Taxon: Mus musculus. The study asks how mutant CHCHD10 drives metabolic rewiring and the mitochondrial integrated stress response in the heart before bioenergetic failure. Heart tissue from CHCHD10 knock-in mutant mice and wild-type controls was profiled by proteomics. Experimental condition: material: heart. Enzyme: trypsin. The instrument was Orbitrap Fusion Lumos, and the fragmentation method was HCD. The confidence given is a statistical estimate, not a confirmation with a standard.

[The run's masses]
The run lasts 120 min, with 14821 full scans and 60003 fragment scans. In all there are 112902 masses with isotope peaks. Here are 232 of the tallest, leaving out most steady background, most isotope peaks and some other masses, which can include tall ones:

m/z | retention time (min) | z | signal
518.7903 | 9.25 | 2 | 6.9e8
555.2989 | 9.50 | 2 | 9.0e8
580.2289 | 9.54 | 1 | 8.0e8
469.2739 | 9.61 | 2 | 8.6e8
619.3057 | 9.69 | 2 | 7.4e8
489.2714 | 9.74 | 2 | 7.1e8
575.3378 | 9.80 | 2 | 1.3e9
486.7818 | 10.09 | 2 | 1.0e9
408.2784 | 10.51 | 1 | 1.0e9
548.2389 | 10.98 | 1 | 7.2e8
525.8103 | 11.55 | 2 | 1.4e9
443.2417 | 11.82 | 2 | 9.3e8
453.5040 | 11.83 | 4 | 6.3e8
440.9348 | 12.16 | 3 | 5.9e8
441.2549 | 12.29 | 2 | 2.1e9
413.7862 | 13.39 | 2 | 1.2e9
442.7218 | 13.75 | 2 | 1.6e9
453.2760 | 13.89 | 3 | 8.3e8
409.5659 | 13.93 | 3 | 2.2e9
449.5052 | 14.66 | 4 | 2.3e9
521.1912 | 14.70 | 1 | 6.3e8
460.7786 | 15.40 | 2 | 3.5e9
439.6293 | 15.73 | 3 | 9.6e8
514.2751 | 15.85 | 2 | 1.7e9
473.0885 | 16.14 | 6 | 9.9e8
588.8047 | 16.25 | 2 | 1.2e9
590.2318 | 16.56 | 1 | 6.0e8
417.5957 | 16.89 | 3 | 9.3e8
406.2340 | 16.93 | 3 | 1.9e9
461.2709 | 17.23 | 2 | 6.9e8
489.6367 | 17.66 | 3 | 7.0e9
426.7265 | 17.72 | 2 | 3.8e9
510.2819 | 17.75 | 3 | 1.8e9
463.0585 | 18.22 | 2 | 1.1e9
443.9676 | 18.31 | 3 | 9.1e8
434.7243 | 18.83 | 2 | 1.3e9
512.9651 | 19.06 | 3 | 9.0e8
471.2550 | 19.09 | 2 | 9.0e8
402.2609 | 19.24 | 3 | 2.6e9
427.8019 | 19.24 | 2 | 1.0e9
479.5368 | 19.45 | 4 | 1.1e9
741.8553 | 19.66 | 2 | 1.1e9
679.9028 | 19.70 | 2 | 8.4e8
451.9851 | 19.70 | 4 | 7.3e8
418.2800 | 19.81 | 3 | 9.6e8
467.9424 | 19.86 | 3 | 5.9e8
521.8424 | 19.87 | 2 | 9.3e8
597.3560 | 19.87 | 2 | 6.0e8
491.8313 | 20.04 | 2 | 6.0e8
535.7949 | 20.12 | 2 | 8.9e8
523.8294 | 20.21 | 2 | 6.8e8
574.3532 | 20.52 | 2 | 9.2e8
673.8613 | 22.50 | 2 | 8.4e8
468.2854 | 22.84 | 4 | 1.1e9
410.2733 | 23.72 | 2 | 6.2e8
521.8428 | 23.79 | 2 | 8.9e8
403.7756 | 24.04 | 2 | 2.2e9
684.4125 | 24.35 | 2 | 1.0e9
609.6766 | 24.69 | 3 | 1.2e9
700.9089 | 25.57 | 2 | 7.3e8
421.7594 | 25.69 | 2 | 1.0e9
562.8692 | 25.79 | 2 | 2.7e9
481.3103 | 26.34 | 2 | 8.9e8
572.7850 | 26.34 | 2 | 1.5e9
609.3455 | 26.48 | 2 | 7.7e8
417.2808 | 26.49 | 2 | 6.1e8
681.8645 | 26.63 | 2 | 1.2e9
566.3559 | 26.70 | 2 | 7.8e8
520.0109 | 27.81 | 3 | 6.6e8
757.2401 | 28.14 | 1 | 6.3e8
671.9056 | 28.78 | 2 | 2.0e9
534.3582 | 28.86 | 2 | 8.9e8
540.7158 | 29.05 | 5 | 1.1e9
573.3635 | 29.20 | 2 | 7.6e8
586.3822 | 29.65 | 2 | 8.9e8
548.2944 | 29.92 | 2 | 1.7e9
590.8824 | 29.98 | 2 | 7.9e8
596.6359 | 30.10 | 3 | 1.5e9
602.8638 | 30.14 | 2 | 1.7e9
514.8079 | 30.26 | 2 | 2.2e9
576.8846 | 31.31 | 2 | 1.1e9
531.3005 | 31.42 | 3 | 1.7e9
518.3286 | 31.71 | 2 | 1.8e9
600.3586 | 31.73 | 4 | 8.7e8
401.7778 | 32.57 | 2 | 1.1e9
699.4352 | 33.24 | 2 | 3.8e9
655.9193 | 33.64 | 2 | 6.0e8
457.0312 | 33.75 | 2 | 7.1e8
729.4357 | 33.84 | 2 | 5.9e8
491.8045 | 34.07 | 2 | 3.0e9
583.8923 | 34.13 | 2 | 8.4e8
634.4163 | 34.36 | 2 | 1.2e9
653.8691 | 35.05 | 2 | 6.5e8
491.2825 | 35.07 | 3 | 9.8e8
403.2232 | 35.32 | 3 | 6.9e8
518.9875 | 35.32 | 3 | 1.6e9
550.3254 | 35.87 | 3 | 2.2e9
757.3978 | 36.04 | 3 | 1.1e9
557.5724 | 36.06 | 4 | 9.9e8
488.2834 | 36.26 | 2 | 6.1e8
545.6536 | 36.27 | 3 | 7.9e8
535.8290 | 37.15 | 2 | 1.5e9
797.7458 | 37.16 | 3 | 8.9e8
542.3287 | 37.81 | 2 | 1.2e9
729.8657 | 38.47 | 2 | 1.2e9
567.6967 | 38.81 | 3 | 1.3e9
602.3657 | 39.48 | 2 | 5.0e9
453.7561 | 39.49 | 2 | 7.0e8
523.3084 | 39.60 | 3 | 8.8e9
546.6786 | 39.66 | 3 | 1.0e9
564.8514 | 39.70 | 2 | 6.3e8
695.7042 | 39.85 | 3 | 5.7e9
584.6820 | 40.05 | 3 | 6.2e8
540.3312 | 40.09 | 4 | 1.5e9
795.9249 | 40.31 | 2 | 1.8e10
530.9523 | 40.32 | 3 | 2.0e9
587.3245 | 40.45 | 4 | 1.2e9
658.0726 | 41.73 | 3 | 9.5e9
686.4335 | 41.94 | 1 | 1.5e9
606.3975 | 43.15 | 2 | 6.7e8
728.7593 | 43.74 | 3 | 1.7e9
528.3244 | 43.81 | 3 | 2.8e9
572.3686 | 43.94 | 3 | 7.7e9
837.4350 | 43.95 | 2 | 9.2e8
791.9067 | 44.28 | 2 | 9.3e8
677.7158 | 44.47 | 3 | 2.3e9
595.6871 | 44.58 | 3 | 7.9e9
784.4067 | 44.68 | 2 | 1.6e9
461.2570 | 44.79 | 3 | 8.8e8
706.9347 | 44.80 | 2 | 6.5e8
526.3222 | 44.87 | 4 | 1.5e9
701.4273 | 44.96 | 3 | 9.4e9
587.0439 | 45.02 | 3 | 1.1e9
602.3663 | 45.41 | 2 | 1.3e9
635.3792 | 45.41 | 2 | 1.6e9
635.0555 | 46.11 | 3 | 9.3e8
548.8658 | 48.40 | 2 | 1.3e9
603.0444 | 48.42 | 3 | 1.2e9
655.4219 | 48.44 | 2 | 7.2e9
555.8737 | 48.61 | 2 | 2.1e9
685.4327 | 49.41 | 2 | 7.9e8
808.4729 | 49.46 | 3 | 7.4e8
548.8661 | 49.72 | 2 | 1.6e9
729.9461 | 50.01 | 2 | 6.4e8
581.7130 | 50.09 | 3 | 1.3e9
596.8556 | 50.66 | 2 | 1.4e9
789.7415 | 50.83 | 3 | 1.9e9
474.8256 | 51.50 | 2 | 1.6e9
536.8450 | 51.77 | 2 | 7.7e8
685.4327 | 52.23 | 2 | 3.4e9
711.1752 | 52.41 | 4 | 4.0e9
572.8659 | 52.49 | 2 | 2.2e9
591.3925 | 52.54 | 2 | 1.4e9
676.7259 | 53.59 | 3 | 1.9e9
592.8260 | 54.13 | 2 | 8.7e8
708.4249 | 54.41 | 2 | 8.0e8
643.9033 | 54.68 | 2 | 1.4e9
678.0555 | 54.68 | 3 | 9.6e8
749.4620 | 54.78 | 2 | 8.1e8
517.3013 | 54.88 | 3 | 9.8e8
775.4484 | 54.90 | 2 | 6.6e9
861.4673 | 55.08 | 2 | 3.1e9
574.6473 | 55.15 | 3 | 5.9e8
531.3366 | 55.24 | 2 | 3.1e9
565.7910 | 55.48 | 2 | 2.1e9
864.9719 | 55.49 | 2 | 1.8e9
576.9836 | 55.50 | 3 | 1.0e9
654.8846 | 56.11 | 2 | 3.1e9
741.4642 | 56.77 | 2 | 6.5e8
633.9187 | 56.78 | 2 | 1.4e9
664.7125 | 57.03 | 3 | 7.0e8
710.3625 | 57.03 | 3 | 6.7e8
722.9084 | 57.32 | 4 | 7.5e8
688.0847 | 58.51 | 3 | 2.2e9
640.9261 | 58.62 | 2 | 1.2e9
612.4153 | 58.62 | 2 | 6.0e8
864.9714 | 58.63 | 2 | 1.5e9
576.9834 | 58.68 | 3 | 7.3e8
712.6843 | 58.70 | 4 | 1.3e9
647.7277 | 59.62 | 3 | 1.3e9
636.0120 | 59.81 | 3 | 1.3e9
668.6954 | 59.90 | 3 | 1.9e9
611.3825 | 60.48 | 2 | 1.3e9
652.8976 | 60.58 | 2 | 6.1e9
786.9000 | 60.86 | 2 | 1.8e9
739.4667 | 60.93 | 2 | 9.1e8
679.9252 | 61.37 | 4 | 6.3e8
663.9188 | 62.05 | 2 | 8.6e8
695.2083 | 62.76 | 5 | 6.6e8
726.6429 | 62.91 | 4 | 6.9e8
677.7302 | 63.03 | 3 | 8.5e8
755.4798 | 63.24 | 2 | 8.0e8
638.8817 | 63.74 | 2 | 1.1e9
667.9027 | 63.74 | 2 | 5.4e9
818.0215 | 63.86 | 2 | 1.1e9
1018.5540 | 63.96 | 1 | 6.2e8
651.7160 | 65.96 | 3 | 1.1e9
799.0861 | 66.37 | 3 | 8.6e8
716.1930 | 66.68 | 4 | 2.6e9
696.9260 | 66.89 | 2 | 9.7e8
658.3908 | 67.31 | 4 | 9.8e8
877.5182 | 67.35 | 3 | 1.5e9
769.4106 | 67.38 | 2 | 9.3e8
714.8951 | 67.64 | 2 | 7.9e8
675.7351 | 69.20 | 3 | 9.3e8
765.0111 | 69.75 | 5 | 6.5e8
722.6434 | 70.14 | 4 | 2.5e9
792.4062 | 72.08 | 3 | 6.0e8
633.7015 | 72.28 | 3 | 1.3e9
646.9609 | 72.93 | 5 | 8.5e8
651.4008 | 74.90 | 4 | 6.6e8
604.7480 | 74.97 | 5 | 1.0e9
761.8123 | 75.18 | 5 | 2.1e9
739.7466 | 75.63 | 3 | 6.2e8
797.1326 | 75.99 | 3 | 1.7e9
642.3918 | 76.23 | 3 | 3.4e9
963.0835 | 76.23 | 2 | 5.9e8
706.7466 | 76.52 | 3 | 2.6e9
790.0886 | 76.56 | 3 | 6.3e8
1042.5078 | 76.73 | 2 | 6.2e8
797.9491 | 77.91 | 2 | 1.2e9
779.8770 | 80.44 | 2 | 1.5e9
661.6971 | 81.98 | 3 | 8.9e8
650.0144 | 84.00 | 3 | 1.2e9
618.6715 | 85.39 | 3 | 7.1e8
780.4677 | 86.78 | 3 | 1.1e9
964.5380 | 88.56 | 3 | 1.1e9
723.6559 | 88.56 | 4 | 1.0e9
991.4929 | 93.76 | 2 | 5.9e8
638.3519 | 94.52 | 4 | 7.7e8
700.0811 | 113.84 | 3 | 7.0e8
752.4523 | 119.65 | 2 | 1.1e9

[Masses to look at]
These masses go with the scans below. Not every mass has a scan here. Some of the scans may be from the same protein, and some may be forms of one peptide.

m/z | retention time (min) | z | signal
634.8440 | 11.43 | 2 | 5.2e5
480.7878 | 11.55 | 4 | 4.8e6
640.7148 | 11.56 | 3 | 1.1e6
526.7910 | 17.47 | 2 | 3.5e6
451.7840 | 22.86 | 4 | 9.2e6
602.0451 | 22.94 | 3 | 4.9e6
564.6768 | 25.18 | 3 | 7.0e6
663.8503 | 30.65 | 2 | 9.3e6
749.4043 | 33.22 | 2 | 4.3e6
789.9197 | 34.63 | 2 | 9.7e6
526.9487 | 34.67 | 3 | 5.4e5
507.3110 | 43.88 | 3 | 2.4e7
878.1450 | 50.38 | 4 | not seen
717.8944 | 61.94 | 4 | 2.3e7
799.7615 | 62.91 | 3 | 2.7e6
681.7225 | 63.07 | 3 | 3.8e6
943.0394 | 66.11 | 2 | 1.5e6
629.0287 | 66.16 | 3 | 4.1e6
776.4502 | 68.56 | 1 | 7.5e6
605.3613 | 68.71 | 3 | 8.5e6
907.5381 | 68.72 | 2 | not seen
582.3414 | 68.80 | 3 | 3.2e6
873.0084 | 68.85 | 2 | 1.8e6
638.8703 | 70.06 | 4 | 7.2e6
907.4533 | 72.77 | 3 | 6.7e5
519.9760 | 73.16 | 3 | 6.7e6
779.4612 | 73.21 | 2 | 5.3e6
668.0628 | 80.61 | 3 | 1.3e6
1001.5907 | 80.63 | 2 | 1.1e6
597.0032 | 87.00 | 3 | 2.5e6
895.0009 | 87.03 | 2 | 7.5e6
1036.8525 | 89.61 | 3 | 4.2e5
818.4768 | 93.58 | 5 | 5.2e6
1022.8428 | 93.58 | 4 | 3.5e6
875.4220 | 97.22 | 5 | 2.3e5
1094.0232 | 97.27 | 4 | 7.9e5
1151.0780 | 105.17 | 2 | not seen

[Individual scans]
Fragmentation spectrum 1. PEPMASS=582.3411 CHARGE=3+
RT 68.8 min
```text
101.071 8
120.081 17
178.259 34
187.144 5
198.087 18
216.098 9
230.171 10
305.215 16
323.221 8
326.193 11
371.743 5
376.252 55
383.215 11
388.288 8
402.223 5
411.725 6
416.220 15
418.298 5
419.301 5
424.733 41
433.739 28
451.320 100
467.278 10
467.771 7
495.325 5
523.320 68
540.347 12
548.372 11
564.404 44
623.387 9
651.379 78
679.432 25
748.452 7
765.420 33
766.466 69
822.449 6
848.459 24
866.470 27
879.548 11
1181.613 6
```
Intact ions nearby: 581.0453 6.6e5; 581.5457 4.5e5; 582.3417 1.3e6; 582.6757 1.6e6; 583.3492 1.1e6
Annotated peaks: 101.071 [Imm-Q], 120.081 [Imm-F], 198.087 [internal NT-H2O], 216.098 [internal NT], 305.215 [intact tag], 376.252 [b1], 451.320 [y1], 495.325 [a2], 523.320 [b2], 564.404 [y2], 623.387 [a3], 651.379 [b3], 679.432 [y3], 748.452 [y4-H2O], 765.420 [b4], 766.466 [y4], 848.459 [b5-H2O], 866.470 [b5], 879.548 [y5], 1181.613 [b8]
Shortlist:
1) [TMTpro]-AFQNTLSDLK[TMTpro] 99%
Protein: aldose reductase (Akr1b10, Q8BIV6)

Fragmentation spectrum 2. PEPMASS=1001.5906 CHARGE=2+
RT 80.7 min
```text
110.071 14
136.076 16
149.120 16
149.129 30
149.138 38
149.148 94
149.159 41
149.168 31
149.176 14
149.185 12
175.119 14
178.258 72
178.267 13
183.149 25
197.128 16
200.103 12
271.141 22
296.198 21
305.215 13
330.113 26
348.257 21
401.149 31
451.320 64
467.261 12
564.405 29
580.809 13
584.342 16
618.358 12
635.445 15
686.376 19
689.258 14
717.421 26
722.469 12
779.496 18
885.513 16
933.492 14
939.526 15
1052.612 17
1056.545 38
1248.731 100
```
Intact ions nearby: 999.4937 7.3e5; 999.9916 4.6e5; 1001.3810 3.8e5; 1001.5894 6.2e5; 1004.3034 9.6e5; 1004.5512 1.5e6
Annotated peaks: 271.141 [internal AQA], 296.198 [b3-H2O], 305.215 [intact tag], 451.320 [y1], 564.405 [y2], 584.342 [b6], 635.445 [y3], 722.469 [y4], 779.496 [y5], 939.526 [y6], 1052.612 [y7], 1248.731 [y9]
Shortlist:
1) VTLAQAAVPVLC[Carbamidomethyl]GSALK[TMTpro] 99%
Protein: Ribosome-releasing factor 2, mitochondrial (Gfm2, Q8R2Q4)

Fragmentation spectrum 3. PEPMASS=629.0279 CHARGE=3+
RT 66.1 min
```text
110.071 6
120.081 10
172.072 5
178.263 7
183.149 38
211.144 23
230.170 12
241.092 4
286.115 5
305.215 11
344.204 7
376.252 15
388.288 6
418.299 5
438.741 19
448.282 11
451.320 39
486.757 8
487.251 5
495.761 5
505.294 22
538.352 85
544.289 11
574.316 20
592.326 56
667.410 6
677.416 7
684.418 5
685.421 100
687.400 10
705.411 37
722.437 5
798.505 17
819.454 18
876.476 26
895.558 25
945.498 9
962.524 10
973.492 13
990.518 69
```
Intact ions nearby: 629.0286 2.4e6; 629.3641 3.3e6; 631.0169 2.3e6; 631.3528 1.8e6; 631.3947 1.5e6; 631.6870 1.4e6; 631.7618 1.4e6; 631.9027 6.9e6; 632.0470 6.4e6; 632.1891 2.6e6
Annotated peaks: 120.081 [Imm-F], 172.072 [internal NG], 183.149 [internal PL-CO], 211.144 [internal PL], 286.115 [internal NGN], 305.215 [intact tag], 376.252 [b1], 448.282 [y5++], 451.320 [y1], 505.294 [b2], 538.352 [y2], 574.316 [b3-H2O], 592.326 [b3], 667.410 [y3-H2O], 677.416 [a4], 685.421 [y3], 687.400 [b4-H2O], 705.411 [b4], 798.505 [y4], 819.454 [b5], 876.476 [b6], 895.558 [y5], 962.524 [a7], 973.492 [b7-NH3], 990.518 [b7]
Shortlist:
1) [TMTpro]-AESLNGNPLFSK[TMTpro] 99%
Protein: Ferrochelatase, mitochondrial (Fech, P22315)

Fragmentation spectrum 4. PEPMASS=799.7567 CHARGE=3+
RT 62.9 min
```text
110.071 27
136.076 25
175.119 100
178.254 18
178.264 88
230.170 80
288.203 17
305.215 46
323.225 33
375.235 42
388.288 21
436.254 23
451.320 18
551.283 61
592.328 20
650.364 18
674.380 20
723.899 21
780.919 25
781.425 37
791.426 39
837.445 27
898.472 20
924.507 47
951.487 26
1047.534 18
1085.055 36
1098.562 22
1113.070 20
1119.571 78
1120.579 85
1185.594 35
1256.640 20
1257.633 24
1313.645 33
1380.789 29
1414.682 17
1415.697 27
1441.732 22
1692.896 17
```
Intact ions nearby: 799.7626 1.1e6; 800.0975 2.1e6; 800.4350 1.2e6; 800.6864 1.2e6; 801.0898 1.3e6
Annotated peaks: 136.076 [Imm-Y], 175.119 [y1], 288.203 [y2], 305.215 [intact tag], 375.235 [y3], 436.254 [b1], 551.283 [b2], 650.364 [b7++], 674.380 [y6], 723.899 [b8++], 780.919 [b9++], 781.425 [b9++ M+1], 837.445 [y7], 951.487 [y8], 1098.562 [y9], 1185.594 [y10], 1313.645 [y12], 1414.682 [y13], 1415.697 [y13 M+1]
Shortlist:
1) [TMTpro]-MDK[TMTpro]TGASFNYAVESIR 90%
Protein: Ribosome-releasing factor 2, mitochondrial (Gfm2, Q8R2Q4)

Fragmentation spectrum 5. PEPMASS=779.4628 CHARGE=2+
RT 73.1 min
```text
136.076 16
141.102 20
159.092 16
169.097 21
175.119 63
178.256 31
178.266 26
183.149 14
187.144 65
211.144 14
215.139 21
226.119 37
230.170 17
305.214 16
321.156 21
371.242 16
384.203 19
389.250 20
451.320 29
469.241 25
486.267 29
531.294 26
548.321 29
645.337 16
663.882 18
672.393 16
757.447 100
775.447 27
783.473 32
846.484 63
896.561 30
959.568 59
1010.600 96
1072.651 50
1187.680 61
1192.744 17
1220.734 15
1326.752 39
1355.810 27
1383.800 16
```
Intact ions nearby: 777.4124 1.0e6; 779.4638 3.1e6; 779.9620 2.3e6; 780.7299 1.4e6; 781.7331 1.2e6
Annotated peaks: 136.076 [Imm-Y], 175.119 [y1], 183.149 [internal PL-CO], 187.144 [a2], 211.144 [internal PL], 215.139 [b2], 321.156 [y2-NH3], 371.242 [b3], 469.241 [b4-NH3], 486.267 [b4], 531.294 [y4-NH3], 548.321 [y4], 645.337 [y5-NH3], 663.882 [y11-NH3++], 672.393 [y11++], 775.447 [y6], 783.473 [b7], 846.484 [y7], 896.561 [b8], 959.568 [y8], 1010.600 [b9], 1072.651 [y9], 1187.680 [y10], 1192.744 [a11], 1220.734 [b11], 1326.752 [y11-NH3], 1355.810 [a12], 1383.800 [b12]
Shortlist:
1) TIRDIIALNPLYR 99%
Protein: Lon protease homolog, mitochondrial (Lonp1, Q8CGK3)

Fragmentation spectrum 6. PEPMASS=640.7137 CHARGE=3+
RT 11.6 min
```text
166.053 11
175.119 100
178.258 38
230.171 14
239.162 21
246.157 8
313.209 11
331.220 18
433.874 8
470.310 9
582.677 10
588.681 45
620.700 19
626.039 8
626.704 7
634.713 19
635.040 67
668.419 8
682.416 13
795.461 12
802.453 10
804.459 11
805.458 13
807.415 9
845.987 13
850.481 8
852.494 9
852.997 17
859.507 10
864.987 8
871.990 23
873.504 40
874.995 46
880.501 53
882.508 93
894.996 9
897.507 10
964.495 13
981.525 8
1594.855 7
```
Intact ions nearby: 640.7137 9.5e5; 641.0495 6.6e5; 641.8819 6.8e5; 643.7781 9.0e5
Annotated peaks: 175.119 [y1], 313.209 [y2-H2O], 331.220 [y2], 470.310 [b3++], 634.713 [p-H2O+++], 635.040 [p-NH3+++], 682.416 [b7++], 795.461 [b9++], 873.504 [b10++], 964.495 [y8-NH3], 981.525 [y8]
Shortlist:
1) [TMTpro]-TTK[TMTpro]PQAQPERR 90%
Protein: Ferrochelatase, mitochondrial (Fech, P22315)

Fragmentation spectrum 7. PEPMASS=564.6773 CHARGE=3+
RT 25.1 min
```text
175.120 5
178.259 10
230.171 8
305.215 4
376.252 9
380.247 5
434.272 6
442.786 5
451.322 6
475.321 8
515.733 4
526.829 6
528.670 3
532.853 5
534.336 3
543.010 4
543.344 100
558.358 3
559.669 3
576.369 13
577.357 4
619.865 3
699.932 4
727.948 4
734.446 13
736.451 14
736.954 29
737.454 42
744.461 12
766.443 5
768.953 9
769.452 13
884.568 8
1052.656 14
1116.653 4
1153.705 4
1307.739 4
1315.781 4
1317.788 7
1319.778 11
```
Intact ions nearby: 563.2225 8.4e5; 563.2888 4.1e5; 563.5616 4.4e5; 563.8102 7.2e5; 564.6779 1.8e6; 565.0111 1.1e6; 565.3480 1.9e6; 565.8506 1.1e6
Annotated peaks: 175.120 [y1], 305.215 [intact tag], 376.252 [b1], 475.321 [b2], 543.344 [p-CH4SO+++], 558.358 [b3-H2O], 576.369 [b3], 736.451 [y3-H2O], 744.461 [b5], 884.568 [y5-CH4SO], 1052.656 [y7-CH4SO], 1116.653 [y7], 1153.705 [y8-CH4SO]
Shortlist:
1) [TMTpro]-AVTPAPPM[Oxidation]K[TMTpro]R 90%
Protein: NADH dehydrogenase [ubiquinone] 1 alpha subcomplex subunit 7 (Ndufa7, Q9Z1P6)

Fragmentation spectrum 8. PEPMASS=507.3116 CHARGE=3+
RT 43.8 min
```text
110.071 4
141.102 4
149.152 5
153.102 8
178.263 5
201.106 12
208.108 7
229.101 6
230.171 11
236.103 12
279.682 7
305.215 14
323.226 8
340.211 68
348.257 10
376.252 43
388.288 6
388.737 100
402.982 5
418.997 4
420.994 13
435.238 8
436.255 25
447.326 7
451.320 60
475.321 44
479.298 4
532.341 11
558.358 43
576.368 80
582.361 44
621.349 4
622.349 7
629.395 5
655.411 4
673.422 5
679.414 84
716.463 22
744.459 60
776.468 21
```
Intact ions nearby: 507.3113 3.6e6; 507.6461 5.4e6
Against scan 7, this peptide measures about 172.10 Da lighter. The peaks in common include that scan's b1, b2, b3 and b5.
Annotated peaks: 201.106 [internal PM-CO], 229.101 [internal PM], 305.215 [intact tag], 340.211 [y3++], 348.257 [a1], 376.252 [b1], 388.737 [y4++], 447.326 [a2], 451.320 [y1], 475.321 [b2], 558.358 [b3-H2O], 576.368 [b3], 582.361 [y2], 655.411 [b4-H2O], 673.422 [b4], 679.414 [y3], 716.463 [a5], 744.459 [b5], 776.468 [y4]
Shortlist:
1) [TMTpro]-AVTPAPPMK[TMTpro] 99%
Protein: NADH dehydrogenase [ubiquinone] 1 alpha subcomplex subunit 7 (Ndufa7, Q9Z1P6)

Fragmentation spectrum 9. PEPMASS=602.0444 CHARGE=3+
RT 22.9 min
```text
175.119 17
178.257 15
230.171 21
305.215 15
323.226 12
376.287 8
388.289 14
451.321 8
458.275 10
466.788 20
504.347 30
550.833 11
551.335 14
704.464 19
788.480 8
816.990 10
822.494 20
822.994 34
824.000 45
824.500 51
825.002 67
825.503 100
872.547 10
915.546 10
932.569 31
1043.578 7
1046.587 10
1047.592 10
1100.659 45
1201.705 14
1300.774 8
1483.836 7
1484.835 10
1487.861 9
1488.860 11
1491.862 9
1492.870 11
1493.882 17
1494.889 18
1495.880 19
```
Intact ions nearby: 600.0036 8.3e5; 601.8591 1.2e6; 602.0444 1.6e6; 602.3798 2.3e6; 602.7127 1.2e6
Annotated peaks: 175.119 [y1], 305.215 [intact tag], 458.275 [y5-NH3++], 466.788 [y5++], 504.347 [b2], 550.833 [y7++], 551.335 [y7++ M+1], 704.464 [b4], 872.547 [b6], 915.546 [y5-NH3], 932.569 [y5], 1100.659 [y7], 1201.705 [y8], 1300.774 [y9]
Shortlist:
1) K[TMTpro]AVTPAPPMK[TMTpro]R 60%
2) [TMTpro]-KAVTPAPPMK[TMTpro]R 20%
The doubt is over which residue is modified.
Protein: NADH dehydrogenase [ubiquinone] 1 alpha subcomplex subunit 7 (Ndufa7, Q9Z1P6), if the peptide is right

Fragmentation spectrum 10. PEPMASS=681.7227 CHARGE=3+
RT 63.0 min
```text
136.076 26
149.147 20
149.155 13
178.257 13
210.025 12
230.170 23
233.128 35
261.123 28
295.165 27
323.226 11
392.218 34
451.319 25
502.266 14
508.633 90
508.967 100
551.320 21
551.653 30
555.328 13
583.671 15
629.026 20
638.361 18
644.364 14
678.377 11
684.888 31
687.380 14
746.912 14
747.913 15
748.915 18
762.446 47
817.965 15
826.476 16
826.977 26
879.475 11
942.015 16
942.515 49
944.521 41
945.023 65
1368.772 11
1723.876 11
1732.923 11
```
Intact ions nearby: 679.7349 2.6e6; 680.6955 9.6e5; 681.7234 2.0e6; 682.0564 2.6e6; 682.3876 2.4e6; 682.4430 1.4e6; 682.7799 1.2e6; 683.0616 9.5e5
Annotated peaks: 136.076 [Imm-Y], 295.165 [y2], 392.218 [y3], 502.266 [y4-H2O], 762.446 [b7++], 817.965 [b8-NH3++], 826.476 [b8++], 826.977 [b8++ M+1]
Shortlist:
1) [TMTpro]-RWELSK[TMTpro]DQPYL 90%
Protein: NADH dehydrogenase [ubiquinone] 1 alpha subcomplex subunit 7 (Ndufa7, Q9Z1P6)

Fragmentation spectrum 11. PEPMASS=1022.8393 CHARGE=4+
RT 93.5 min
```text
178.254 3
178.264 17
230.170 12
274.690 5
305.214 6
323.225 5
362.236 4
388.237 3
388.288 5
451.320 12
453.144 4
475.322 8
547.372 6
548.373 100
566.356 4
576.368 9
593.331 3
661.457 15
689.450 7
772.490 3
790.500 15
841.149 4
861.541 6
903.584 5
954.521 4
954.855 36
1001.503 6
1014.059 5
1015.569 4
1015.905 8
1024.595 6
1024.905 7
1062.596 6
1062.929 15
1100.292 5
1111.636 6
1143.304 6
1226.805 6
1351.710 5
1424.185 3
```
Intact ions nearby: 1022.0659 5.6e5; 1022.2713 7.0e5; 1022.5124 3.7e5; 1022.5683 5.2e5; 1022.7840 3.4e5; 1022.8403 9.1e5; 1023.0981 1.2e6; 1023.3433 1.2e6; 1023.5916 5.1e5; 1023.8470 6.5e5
Annotated peaks: 274.690 [y2++], 305.214 [intact tag], 362.236 [b1], 451.320 [y1], 475.322 [b2], 548.373 [y2], 566.356 [internal PLLLE], 576.368 [b3], 661.457 [y3], 689.450 [b4], 772.490 [b5-H2O], 790.500 [b5], 841.149 [b19+++], 861.541 [b6], 903.584 [y5], 954.855 [b22+++], 1024.595 [b7], 1024.905 [b24+++], 1062.596 [b25+++], 1062.929 [b25+++ M+1], 1100.292 [b26+++], 1111.636 [b8], 1143.304 [b27+++], 1226.805 [y8]
Shortlist:
1) [TMTpro]-GITITAYSPLGSPDRPSAK[TMTpro]PEDPLLLEIPK[TMTpro] 99%
Protein: aldose reductase (Akr1b10, Q8BIV6)

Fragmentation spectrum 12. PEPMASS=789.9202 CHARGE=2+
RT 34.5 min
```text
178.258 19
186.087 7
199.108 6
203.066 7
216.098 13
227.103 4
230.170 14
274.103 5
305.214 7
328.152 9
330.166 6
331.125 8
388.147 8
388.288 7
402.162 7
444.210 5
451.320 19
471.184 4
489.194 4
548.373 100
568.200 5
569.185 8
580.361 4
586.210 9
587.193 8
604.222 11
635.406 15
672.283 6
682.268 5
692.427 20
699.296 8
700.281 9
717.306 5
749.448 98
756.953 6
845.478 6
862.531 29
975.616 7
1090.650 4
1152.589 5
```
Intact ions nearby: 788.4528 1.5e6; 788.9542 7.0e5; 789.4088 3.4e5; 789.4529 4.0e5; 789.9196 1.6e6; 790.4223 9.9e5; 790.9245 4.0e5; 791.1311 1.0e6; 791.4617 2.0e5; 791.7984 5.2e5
Annotated peaks: 186.087 [internal AN], 203.066 [b2], 216.098 [internal NT], 274.103 [b3], 305.214 [intact tag], 330.166 [internal TDL], 331.125 [internal NTD], 388.147 [b4], 402.162 [internal DANT], 444.210 [internal NTDL], 451.320 [y1], 471.184 [b5-H2O], 489.194 [b5], 548.373 [y2], 586.210 [b6-H2O], 587.193 [b6-NH3], 604.222 [b6], 635.406 [y3], 692.427 [y4], 699.296 [b7-H2O], 700.281 [b7-NH3], 717.306 [b7], 749.448 [y5], 862.531 [y6], 975.616 [y7], 1090.650 [y8]
Shortlist:
1) SDANTDLIGGSPK[TMTpro] 99%
Protein: Monocarboxylate transporter 1 (Slc16a1, P53986)

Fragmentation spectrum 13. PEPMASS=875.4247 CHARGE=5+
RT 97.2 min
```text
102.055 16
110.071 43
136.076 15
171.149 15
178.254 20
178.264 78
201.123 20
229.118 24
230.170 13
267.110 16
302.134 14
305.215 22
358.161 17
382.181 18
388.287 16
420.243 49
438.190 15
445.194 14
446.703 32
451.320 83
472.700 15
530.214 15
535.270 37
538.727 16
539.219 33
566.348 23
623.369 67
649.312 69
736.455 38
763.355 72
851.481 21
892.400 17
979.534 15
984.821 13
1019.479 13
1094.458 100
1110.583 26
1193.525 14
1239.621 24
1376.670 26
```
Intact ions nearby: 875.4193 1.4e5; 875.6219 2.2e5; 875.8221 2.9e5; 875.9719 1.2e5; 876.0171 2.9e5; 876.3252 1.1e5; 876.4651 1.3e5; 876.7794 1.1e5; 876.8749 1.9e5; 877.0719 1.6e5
Annotated peaks: 102.055 [Imm-E], 110.071 [Imm-H], 136.076 [Imm-Y], 201.123 [internal SL], 229.118 [internal VE], 267.110 [internal HE], 302.134 [internal SDV], 305.215 [intact tag], 358.161 [internal LDE], 420.243 [b1], 445.194 [internal ESLD], 451.320 [y1], 535.270 [b2], 566.348 [y2], 623.369 [y3], 649.312 [b3], 736.455 [y4], 763.355 [b4], 851.481 [y5], 892.400 [b5], 979.534 [y6], 984.821 [y23+++], 1094.458 [b7], 1110.583 [y7], 1193.525 [b8], 1239.621 [y8], 1376.670 [y9]
Shortlist:
1) [TMTpro]-DDNNESDVVESLDEIYHTGTFAQIHEMQDLGDK[TMTpro] 99%
Protein: Lon protease homolog, mitochondrial (Lonp1, Q8CGK3)

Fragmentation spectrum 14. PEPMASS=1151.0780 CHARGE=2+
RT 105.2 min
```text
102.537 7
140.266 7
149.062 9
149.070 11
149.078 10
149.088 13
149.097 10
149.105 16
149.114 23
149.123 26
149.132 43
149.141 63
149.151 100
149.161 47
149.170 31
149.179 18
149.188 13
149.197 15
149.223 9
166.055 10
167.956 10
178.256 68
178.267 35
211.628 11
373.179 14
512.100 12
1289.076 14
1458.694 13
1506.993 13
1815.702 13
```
Annotated peaks: none made
Shortlist: no peptide assigned

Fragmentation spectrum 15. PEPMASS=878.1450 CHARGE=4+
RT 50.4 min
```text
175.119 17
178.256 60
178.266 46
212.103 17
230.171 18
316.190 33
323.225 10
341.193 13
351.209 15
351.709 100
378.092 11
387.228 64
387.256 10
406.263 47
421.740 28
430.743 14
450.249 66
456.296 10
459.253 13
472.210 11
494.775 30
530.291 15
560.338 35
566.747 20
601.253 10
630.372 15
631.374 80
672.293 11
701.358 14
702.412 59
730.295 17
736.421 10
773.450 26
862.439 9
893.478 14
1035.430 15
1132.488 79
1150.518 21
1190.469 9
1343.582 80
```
Annotated peaks: 175.119 [y1], 212.103 [internal PN], 378.092 [internal C[Carbamidomethyl]GC[Carbamidomethyl]], 406.263 [b1], 472.210 [y3], 560.338 [b3], 566.747 [y9++], 601.253 [y4], 631.374 [b4], 672.293 [y11++], 702.412 [b5], 730.295 [y5], 773.450 [b6], 1035.430 [y8], 1132.488 [y9], 1190.469 [y21++], 1343.582 [y11]
Shortlist:
1) [TMTpro]-TPGAAASGAAAASEDGSC[Carbamidomethyl]GC[Carbamidomethyl]LPNPGTFEEC[Carbamidomethyl]HR 90%
Protein: Mitochondrial import receptor subunit TOM40 homolog (Tomm40, Q9QYA2)

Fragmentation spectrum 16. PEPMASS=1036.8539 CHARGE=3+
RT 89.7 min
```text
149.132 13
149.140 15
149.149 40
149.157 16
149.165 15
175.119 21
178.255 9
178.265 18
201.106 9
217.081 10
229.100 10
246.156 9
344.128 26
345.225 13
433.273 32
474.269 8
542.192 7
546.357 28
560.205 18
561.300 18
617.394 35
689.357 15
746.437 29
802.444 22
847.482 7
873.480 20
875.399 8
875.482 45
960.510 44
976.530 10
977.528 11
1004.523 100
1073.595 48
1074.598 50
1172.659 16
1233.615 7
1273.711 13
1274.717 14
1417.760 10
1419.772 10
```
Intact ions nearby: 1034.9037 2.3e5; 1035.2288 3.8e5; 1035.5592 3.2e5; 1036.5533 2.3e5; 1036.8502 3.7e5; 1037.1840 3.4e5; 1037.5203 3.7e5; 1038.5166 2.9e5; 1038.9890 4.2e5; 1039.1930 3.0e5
Annotated peaks: 175.119 [y1], 201.106 [internal PM-CO], 217.081 [internal DT], 229.100 [internal PM], 246.156 [y2], 344.128 [internal PMD], 345.225 [y3], 433.273 [b1], 474.269 [y4], 546.357 [b2], 560.205 [internal PMDTD], 561.300 [y5], 617.394 [b3], 689.357 [y6], 746.437 [b4], 802.444 [y7], 847.482 [a5], 873.480 [y8], 875.482 [b5], 960.510 [y9], 976.530 [a6], 977.528 [a6 M+1], 1004.523 [b6], 1073.595 [y10], 1074.598 [y10 M+1], 1172.659 [y11], 1273.711 [y12], 1274.717 [y12 M+1], 1417.760 [y14]
Shortlist:
1) [TMTpro]-QLAEEEPMDTDQGSTVLSAIQSEVAR 99%
Protein: Ubiquitin carboxyl-terminal hydrolase isozyme L5 (Uchl5, Q9WUP7)

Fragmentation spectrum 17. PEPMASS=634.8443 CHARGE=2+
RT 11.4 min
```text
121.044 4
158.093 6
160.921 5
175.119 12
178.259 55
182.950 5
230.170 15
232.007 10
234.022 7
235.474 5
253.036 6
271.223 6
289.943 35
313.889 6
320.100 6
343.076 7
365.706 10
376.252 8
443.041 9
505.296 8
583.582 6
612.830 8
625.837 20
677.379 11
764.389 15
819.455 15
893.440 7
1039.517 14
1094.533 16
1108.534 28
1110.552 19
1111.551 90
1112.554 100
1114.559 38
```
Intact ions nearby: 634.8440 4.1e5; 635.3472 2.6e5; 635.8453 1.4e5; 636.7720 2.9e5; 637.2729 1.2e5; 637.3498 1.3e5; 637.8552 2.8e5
Annotated peaks: 158.093 [y1-NH3], 175.119 [y1], 376.252 [b1], 505.296 [b2], 625.837 [p-H2O++], 677.379 [b4], 764.389 [y8], 819.455 [b6], 893.440 [y9]
Shortlist:
1) [TMTpro]-AEATAASTSR 85%
Protein: Synaptosomal-associated protein 29 (Snap29, Q9ERB0)

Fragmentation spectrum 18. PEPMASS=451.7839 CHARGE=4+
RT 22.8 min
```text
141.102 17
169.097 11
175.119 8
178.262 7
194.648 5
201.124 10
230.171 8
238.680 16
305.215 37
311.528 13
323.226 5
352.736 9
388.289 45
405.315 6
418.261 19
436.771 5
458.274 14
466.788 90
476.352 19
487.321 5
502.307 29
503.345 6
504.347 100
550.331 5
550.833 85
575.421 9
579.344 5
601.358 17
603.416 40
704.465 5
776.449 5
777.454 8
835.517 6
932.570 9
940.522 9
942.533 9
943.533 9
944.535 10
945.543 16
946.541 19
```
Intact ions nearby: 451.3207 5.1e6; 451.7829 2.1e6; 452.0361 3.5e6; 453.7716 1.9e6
Annotated peaks: 141.102 [internal PA-CO], 169.097 [internal PA], 175.119 [y1], 201.124 [internal VT], 305.215 [intact tag], 311.528 [y5+++], 352.736 [b4++], 405.315 [a1], 418.261 [y4++], 458.274 [y5-NH3++], 466.788 [y5++], 476.352 [a2], 487.321 [b2-NH3], 502.307 [y6++], 504.347 [b2], 550.833 [y7++], 575.421 [a3], 601.358 [y8++], 603.416 [b3], 704.465 [b4], 835.517 [y4], 932.570 [y5]
Shortlist:
1) K[TMTpro]AVTPAPPMK[TMTpro]R 95%
Protein: NADH dehydrogenase [ubiquinone] 1 alpha subcomplex subunit 7 (Ndufa7, Q9Z1P6)

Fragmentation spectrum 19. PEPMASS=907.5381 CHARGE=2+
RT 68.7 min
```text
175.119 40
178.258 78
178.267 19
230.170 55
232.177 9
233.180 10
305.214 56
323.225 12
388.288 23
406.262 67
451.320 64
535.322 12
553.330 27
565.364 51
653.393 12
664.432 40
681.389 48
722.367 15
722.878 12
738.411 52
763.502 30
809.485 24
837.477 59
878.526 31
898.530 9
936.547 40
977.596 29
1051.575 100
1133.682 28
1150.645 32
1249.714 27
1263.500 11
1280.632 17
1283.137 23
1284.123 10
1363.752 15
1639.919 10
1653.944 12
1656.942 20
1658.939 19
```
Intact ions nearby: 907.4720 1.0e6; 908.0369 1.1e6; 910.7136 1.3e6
Annotated peaks: 305.214 [intact tag], 406.262 [b1], 451.320 [y1], 535.322 [b2-H2O], 553.330 [b2], 565.364 [y2], 653.393 [a3], 664.432 [y3], 681.389 [b3], 738.411 [b4], 763.502 [y4], 809.485 [a5], 837.477 [b5], 878.526 [y5], 898.530 [p-H2O++], 936.547 [b6], 977.596 [y6], 1051.575 [b7], 1133.682 [y8], 1150.645 [b8], 1249.714 [b9], 1363.752 [b10]
Shortlist:
1) [TMTpro]-TFQGVVDVVNK[TMTpro] 99%
Protein: Ribosome-releasing factor 2, mitochondrial (Gfm2, Q8R2Q4)

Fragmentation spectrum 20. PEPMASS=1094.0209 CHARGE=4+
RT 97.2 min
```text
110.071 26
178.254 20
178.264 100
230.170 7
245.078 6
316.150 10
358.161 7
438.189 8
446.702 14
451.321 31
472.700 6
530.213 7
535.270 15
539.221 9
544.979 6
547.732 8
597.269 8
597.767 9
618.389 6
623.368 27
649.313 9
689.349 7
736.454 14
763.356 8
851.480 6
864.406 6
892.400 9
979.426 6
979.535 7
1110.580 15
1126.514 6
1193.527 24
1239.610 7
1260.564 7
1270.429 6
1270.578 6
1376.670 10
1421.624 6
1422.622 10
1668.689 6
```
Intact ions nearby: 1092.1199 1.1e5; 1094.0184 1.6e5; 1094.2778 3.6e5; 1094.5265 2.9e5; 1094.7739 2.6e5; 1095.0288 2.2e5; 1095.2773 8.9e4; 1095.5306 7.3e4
The same neutral mass as scan 13, at another charge and at about the same time. Shared peaks include scan 13's y1, y3, y4, y5, y6, y7, y8 and y9.
Annotated peaks: 110.071 [Imm-H], 245.078 [internal DE], 316.150 [internal VES], 358.161 [internal LDE], 451.321 [y1], 535.270 [b2], 623.368 [y3], 649.313 [b3], 736.454 [y4], 763.356 [b4], 851.480 [y5], 864.406 [a5], 892.400 [b5], 979.426 [b6], 979.535 [y6], 1110.580 [y7], 1193.527 [b8], 1239.610 [y8], 1260.564 [b20-H2O++], 1376.670 [y9], 1421.624 [b10], 1422.622 [b10 M+1]
Shortlist:
1) [TMTpro]-DDNNESDVVESLDEIYHTGTFAQIHEMQDLGDK[TMTpro] 90%
Protein: Lon protease homolog, mitochondrial (Lonp1, Q8CGK3)

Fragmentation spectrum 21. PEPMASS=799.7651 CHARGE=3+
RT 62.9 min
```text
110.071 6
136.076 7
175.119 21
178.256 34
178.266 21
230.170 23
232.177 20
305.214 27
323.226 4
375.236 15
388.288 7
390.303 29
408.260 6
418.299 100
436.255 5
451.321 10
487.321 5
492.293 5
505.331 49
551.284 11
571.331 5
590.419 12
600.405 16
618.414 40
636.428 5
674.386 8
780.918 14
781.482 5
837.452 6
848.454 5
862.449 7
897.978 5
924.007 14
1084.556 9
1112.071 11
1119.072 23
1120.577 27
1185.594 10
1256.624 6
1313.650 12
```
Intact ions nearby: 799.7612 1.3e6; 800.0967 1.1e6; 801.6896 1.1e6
The same precursor as scan 4 and at about the same time. Shared peaks include that scan's b2, b9++, y1, y3, y6, y7, y10 and y12.
Annotated peaks: 136.076 [Imm-Y], 175.119 [y1], 305.214 [intact tag], 375.236 [y3], 408.260 [a1], 436.255 [b1], 492.293 [b3++], 551.284 [b2], 571.331 [b5++], 674.386 [y6], 780.918 [b9++], 837.452 [y7], 862.449 [b10++], 897.978 [b11++], 924.007 [y14++], 1112.071 [b15++], 1185.594 [y10], 1256.624 [y11], 1313.650 [y12]
Shortlist:
1) [TMTpro]-MDK[TMTpro]TGASFNYAVESIR 99%
Protein: Ribosome-releasing factor 2, mitochondrial (Gfm2, Q8R2Q4)

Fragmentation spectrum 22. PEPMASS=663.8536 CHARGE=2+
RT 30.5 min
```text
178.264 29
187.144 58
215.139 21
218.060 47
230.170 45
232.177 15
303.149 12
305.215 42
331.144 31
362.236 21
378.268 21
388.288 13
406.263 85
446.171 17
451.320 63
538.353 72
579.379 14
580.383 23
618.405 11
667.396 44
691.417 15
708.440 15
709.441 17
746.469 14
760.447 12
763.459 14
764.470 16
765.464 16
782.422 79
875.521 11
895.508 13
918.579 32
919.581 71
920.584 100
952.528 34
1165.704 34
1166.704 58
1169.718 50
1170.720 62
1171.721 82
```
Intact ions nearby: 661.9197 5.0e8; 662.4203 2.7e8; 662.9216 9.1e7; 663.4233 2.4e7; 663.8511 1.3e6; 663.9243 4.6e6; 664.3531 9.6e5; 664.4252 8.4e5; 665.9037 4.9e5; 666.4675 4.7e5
Annotated peaks: 187.144 [a2], 215.139 [b2], 305.215 [intact tag], 331.144 [internal LC[Carbamidomethyl]G], 446.171 [internal C[Carbamidomethyl]GLD], 451.320 [y1], 538.353 [y2], 667.396 [y3], 782.422 [y4], 895.508 [y5], 952.528 [y6]
Shortlist:
1) TLC[Carbamidomethyl]GLDESK[TMTpro] 90%
Protein: Lon protease homolog, mitochondrial (Lonp1, Q8CGK3)

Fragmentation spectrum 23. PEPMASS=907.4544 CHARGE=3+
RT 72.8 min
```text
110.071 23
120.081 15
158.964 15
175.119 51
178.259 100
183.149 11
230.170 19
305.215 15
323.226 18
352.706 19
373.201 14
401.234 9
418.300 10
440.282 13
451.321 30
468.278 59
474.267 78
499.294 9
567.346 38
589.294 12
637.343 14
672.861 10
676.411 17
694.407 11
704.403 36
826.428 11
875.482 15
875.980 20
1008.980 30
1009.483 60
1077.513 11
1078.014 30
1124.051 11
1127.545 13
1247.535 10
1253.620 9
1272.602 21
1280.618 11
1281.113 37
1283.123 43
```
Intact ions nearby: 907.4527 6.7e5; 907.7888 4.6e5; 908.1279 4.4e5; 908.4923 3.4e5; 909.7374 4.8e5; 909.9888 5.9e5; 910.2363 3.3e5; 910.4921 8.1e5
Annotated peaks: 110.071 [Imm-H], 175.119 [y1], 305.215 [intact tag], 352.706 [b3++], 373.201 [y6++], 401.234 [b4++], 440.282 [a1], 468.278 [b1], 474.267 [y4], 499.294 [b6-H2O++], 567.346 [b2], 589.294 [y5], 637.343 [b8++], 672.861 [b9++], 676.411 [a3], 704.403 [b3], 1008.980 [y17++], 1009.483 [y17++ M+1], 1077.513 [y18++], 1124.051 [b16++]
Shortlist:
1) [TMTpro]-YVHPLTEEAIEEMERDGLER 99%
Protein: Ferrochelatase, mitochondrial (Fech, P22315)

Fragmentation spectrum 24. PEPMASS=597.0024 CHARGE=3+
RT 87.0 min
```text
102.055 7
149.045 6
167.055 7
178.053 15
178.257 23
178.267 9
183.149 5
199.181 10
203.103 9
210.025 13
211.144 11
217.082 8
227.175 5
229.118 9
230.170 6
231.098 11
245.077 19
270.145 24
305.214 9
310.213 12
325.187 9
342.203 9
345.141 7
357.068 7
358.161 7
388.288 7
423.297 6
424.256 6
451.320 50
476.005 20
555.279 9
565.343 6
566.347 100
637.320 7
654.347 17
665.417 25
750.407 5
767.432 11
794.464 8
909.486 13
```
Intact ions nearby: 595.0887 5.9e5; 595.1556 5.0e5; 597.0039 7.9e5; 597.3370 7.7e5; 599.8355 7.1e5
Annotated peaks: 102.055 [Imm-E], 183.149 [internal PL-CO], 199.181 [internal LI-CO], 203.103 [a2], 211.144 [internal PL], 217.082 [internal DE-CO], 227.175 [internal LI], 229.118 [internal ID], 231.098 [b2], 245.077 [internal DE], 305.214 [intact tag], 310.213 [internal PLV], 325.187 [internal NPL], 342.203 [internal LID], 345.141 [b3], 358.161 [internal IDE], 423.297 [internal PLVL], 424.256 [internal NPLV], 451.320 [y1], 555.279 [b5], 566.347 [y2], 637.320 [b6-NH3], 654.347 [b6], 665.417 [y3], 750.407 [b7-NH3], 767.432 [b7], 794.464 [y4], 909.486 [y5]
Shortlist:
1) TENPLVLIDEVDK[TMTpro] 99%
Protein: Lon protease homolog, mitochondrial (Lonp1, Q8CGK3)

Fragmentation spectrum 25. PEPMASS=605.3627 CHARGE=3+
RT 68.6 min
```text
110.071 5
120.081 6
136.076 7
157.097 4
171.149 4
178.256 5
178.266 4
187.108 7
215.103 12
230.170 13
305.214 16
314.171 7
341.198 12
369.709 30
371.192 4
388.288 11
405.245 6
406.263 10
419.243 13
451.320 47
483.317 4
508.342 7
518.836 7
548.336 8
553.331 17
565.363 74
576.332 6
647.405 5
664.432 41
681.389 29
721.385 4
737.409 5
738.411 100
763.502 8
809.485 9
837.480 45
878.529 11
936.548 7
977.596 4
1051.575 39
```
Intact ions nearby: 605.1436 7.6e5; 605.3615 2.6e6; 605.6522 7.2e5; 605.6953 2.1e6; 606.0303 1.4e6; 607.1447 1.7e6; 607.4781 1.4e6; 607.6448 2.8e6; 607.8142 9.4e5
The same neutral mass as scan 19, in a different charge state and at about the same time. Shared peaks include that scan's b6, b7, y1, y2, y3, y4, y5 and y6.
Annotated peaks: 120.081 [Imm-F], 157.097 [internal GV], 187.108 [internal VD-CO], 215.103 [internal VD], 305.214 [intact tag], 314.171 [internal VVD], 371.192 [internal GVVD], 406.263 [b1], 451.320 [y1], 548.336 [y2-NH3], 553.331 [b2], 565.363 [y2], 647.405 [y3-NH3], 664.432 [y3], 681.389 [b3], 721.385 [b4-NH3], 738.411 [b4], 763.502 [y4], 809.485 [a5], 837.480 [b5], 878.529 [y5], 936.548 [b6], 977.596 [y6], 1051.575 [b7]
Shortlist:
1) [TMTpro]-TFQGVVDVVNK[TMTpro] 99%
Protein: Ribosome-releasing factor 2, mitochondrial (Gfm2, Q8R2Q4)

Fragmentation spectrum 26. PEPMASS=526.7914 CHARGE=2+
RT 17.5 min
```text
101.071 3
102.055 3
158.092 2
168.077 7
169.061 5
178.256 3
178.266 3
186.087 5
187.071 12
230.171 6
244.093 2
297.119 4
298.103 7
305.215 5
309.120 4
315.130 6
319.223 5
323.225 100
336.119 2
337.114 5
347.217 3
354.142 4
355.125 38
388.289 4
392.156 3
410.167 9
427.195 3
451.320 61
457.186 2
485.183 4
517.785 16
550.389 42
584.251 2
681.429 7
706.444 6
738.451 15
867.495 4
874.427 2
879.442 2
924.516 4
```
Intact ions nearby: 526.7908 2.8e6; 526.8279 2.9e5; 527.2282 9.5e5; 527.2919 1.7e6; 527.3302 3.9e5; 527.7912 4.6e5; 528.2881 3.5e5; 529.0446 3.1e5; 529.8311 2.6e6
Annotated peaks: 101.071 [a1], 102.055 [Imm-E], 158.092 [a2], 168.077 [b2-H2O], 169.061 [b2-NH3], 186.087 [b2], 187.071 [internal GE], 244.093 [internal GEG], 297.119 [b3-H2O], 298.103 [b3-NH3], 305.215 [intact tag], 315.130 [b3], 354.142 [b4-H2O], 355.125 [b4-NH3], 451.320 [y1], 485.183 [b5-H2O], 517.785 [p-H2O++], 550.389 [y2], 584.251 [b6-H2O], 681.429 [y3], 738.451 [y4], 867.495 [y5], 924.516 [y6]
Shortlist:
1) QGEGMVK[TMTpro] 99%
Protein: Ferrochelatase, mitochondrial (Fech, P22315)

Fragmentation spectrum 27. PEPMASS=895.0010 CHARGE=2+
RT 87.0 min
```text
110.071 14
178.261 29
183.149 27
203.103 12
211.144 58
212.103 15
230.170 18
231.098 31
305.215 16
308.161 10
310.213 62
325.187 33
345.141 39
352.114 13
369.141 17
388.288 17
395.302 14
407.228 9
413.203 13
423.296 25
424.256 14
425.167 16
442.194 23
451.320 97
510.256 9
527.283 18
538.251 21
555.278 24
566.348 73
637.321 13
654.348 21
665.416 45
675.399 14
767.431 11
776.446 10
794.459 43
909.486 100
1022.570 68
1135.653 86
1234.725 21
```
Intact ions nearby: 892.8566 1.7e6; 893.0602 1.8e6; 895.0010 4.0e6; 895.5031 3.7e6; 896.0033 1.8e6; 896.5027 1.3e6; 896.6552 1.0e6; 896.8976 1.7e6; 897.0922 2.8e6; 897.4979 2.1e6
The same neutral mass as scan 24, at another charge and at about the same time. Recurring here: scan 24's b5, b6, b7, y1, y2, y3, y4 and y5.
Annotated peaks: 183.149 [internal PL-CO], 203.103 [a2], 211.144 [internal PL], 212.103 [internal NP], 231.098 [b2], 305.215 [intact tag], 310.213 [internal PLV], 325.187 [internal NPL], 345.141 [b3], 423.296 [internal PLVL], 424.256 [internal NPLV], 425.167 [b4-NH3], 442.194 [b4], 451.320 [y1], 527.283 [a5], 538.251 [b5-NH3], 555.278 [b5], 566.348 [y2], 637.321 [b6-NH3], 654.348 [b6], 665.416 [y3], 767.431 [b7], 776.446 [y4-H2O], 794.459 [y4], 909.486 [y5], 1022.570 [y6], 1135.653 [y7], 1234.725 [y8]
Shortlist:
1) TENPLVLIDEVDK[TMTpro] 99%
Protein: Lon protease homolog, mitochondrial (Lonp1, Q8CGK3)

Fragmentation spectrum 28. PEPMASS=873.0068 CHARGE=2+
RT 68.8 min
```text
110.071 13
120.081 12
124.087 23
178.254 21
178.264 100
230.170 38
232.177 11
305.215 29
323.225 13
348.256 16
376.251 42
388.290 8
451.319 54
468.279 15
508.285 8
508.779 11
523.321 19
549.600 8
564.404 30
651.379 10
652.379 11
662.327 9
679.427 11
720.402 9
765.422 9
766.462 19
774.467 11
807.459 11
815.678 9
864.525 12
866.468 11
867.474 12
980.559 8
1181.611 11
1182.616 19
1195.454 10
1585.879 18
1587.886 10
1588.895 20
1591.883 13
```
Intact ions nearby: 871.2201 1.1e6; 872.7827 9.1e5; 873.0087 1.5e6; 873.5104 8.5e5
Same neutral mass as scan 1, in a different charge state and at about the same time. Recurring here: scan 1's b3, b4, b5, b8, y1, y2, y3 and y4.
Annotated peaks: 120.081 [Imm-F], 305.215 [intact tag], 348.256 [a1], 376.251 [b1], 451.319 [y1], 523.321 [b2], 564.404 [y2], 651.379 [b3], 679.427 [y3], 765.422 [b4], 766.462 [y4], 866.468 [b5], 867.474 [b5 M+1], 1181.611 [b8]
Shortlist:
1) [TMTpro]-AFQNTLSDLK[TMTpro] 99%
Protein: aldose reductase (Akr1b10, Q8BIV6)

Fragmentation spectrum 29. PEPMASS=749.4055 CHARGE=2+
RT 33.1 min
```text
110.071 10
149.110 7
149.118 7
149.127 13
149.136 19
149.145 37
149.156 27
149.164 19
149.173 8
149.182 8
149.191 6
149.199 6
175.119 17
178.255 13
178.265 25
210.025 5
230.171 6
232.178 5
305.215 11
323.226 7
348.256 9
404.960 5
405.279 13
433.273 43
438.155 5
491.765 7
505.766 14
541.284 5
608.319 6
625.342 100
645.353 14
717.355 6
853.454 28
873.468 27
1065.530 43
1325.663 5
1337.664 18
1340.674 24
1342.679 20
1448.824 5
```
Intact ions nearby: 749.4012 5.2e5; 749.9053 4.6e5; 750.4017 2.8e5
Annotated peaks: 110.071 [Imm-H], 175.119 [y1], 305.215 [intact tag], 405.279 [a1], 433.273 [b1], 505.766 [b6++], 541.284 [b7++], 608.319 [y5-NH3], 625.342 [y5], 645.353 [b3], 853.454 [y7], 873.468 [b5], 1065.530 [y9]
Shortlist:
1) [TMTpro]-QPDLDHALER 80%
Protein: Ribosome-releasing factor 2, mitochondrial (Gfm2, Q8R2Q4), if the peptide is right

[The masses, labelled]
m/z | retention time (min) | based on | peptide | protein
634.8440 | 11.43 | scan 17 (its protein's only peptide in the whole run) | [TMTpro]-AEATAASTSR | Snap29 (rests on one peptide)
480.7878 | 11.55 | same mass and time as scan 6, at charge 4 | [TMTpro]-TTK[TMTpro]PQAQPERR | Fech
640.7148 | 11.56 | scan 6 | [TMTpro]-TTK[TMTpro]PQAQPERR | Fech
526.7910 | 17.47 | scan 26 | QGEGMVK[TMTpro] | Fech
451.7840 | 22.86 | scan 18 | K[TMTpro]AVTPAPPMK[TMTpro]R | Ndufa7
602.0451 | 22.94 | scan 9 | K[TMTpro]AVTPAPPMK[TMTpro]R (uncertain) | Ndufa7, if the peptide is right
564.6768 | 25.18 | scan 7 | [TMTpro]-AVTPAPPM[Oxidation]K[TMTpro]R | Ndufa7
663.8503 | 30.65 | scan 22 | TLC[Carbamidomethyl]GLDESK[TMTpro] | Lonp1
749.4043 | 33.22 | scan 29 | [TMTpro]-QPDLDHALER (uncertain) | Gfm2, if the peptide is right
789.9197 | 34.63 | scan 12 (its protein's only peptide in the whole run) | SDANTDLIGGSPK[TMTpro] | Slc16a1 (rests on one peptide)
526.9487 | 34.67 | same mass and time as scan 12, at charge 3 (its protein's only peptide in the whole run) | SDANTDLIGGSPK[TMTpro] | Slc16a1 (rests on one peptide)
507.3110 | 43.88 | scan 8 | [TMTpro]-AVTPAPPMK[TMTpro] | Ndufa7
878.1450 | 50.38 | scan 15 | [TMTpro]-TPGAAASGAAAASEDGSC[Carbamidomethyl]GC[Carbamidomethyl]LPNPGTFEEC[Carbamidomethyl]HR | Tomm40
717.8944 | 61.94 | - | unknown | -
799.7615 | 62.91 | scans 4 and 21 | [TMTpro]-MDK[TMTpro]TGASFNYAVESIR | Gfm2
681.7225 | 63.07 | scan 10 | [TMTpro]-RWELSK[TMTpro]DQPYL | Ndufa7
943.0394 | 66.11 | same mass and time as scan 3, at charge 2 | [TMTpro]-AESLNGNPLFSK[TMTpro] | Fech
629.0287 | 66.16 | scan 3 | [TMTpro]-AESLNGNPLFSK[TMTpro] | Fech
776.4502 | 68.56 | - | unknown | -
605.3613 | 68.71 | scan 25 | [TMTpro]-TFQGVVDVVNK[TMTpro] | Gfm2
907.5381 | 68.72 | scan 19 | [TMTpro]-TFQGVVDVVNK[TMTpro] | Gfm2
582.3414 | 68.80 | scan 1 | [TMTpro]-AFQNTLSDLK[TMTpro] | Akr1b10
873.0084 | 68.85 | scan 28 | [TMTpro]-AFQNTLSDLK[TMTpro] | Akr1b10
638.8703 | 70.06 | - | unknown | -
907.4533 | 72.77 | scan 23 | [TMTpro]-YVHPLTEEAIEEMERDGLER | Fech
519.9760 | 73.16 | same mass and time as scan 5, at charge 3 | TIRDIIALNPLYR | Lonp1
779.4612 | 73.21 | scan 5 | TIRDIIALNPLYR | Lonp1
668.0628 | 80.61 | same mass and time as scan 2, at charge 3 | VTLAQAAVPVLC[Carbamidomethyl]GSALK[TMTpro] | Gfm2
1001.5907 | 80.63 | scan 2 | VTLAQAAVPVLC[Carbamidomethyl]GSALK[TMTpro] | Gfm2
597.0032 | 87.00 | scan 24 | TENPLVLIDEVDK[TMTpro] | Lonp1
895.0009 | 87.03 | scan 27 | TENPLVLIDEVDK[TMTpro] | Lonp1
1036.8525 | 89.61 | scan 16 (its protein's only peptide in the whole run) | [TMTpro]-QLAEEEPMDTDQGSTVLSAIQSEVAR | Uchl5 (rests on one peptide)
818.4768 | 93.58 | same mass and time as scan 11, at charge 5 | [TMTpro]-GITITAYSPLGSPDRPSAK[TMTpro]PEDPLLLEIPK[TMTpro] | Akr1b10
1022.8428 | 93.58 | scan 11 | [TMTpro]-GITITAYSPLGSPDRPSAK[TMTpro]PEDPLLLEIPK[TMTpro] | Akr1b10
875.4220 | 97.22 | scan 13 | [TMTpro]-DDNNESDVVESLDEIYHTGTFAQIHEMQDLGDK[TMTpro] | Lonp1
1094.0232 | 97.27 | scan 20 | [TMTpro]-DDNNESDVVESLDEIYHTGTFAQIHEMQDLGDK[TMTpro] | Lonp1
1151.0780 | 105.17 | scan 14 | unknown | -

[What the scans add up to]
- Scans 1, 11 and 28: 2 peptides of aldose reductase (Akr1b10, Q8BIV6). These scans cover residues 92-101 and 204-233 of its 316 residues.
- Scans 2, 4, 19, 21 and 25: 3 peptides of Ribosome-releasing factor 2, mitochondrial (Gfm2, Q8R2Q4). These scans cover residues 197-212, 231-241 and 318-334 of its 779 residues. Scan 29 may belong here too.
- Scans 3, 6, 23 and 26: 4 peptides of Ferrochelatase, mitochondrial (Fech, P22315). These scans cover residues 54-64, 138-144, 164-183 and 367-378 of its 422 residues.
- Scans 5, 13, 20, 22, 24 and 27: 4 peptides of Lon protease homolog, mitochondrial (Lonp1, Q8CGK3). These scans cover residues 159-191, 288-300, 571-583 and 669-677 of its 949 residues.
- Scans 7, 8, 10 and 18: 4 peptides of NADH dehydrogenase [ubiquinone] 1 alpha subcomplex subunit 7 (Ndufa7, Q9Z1P6). These scans cover residues 93-113 of its 113 residues. Scan 9 may belong here too.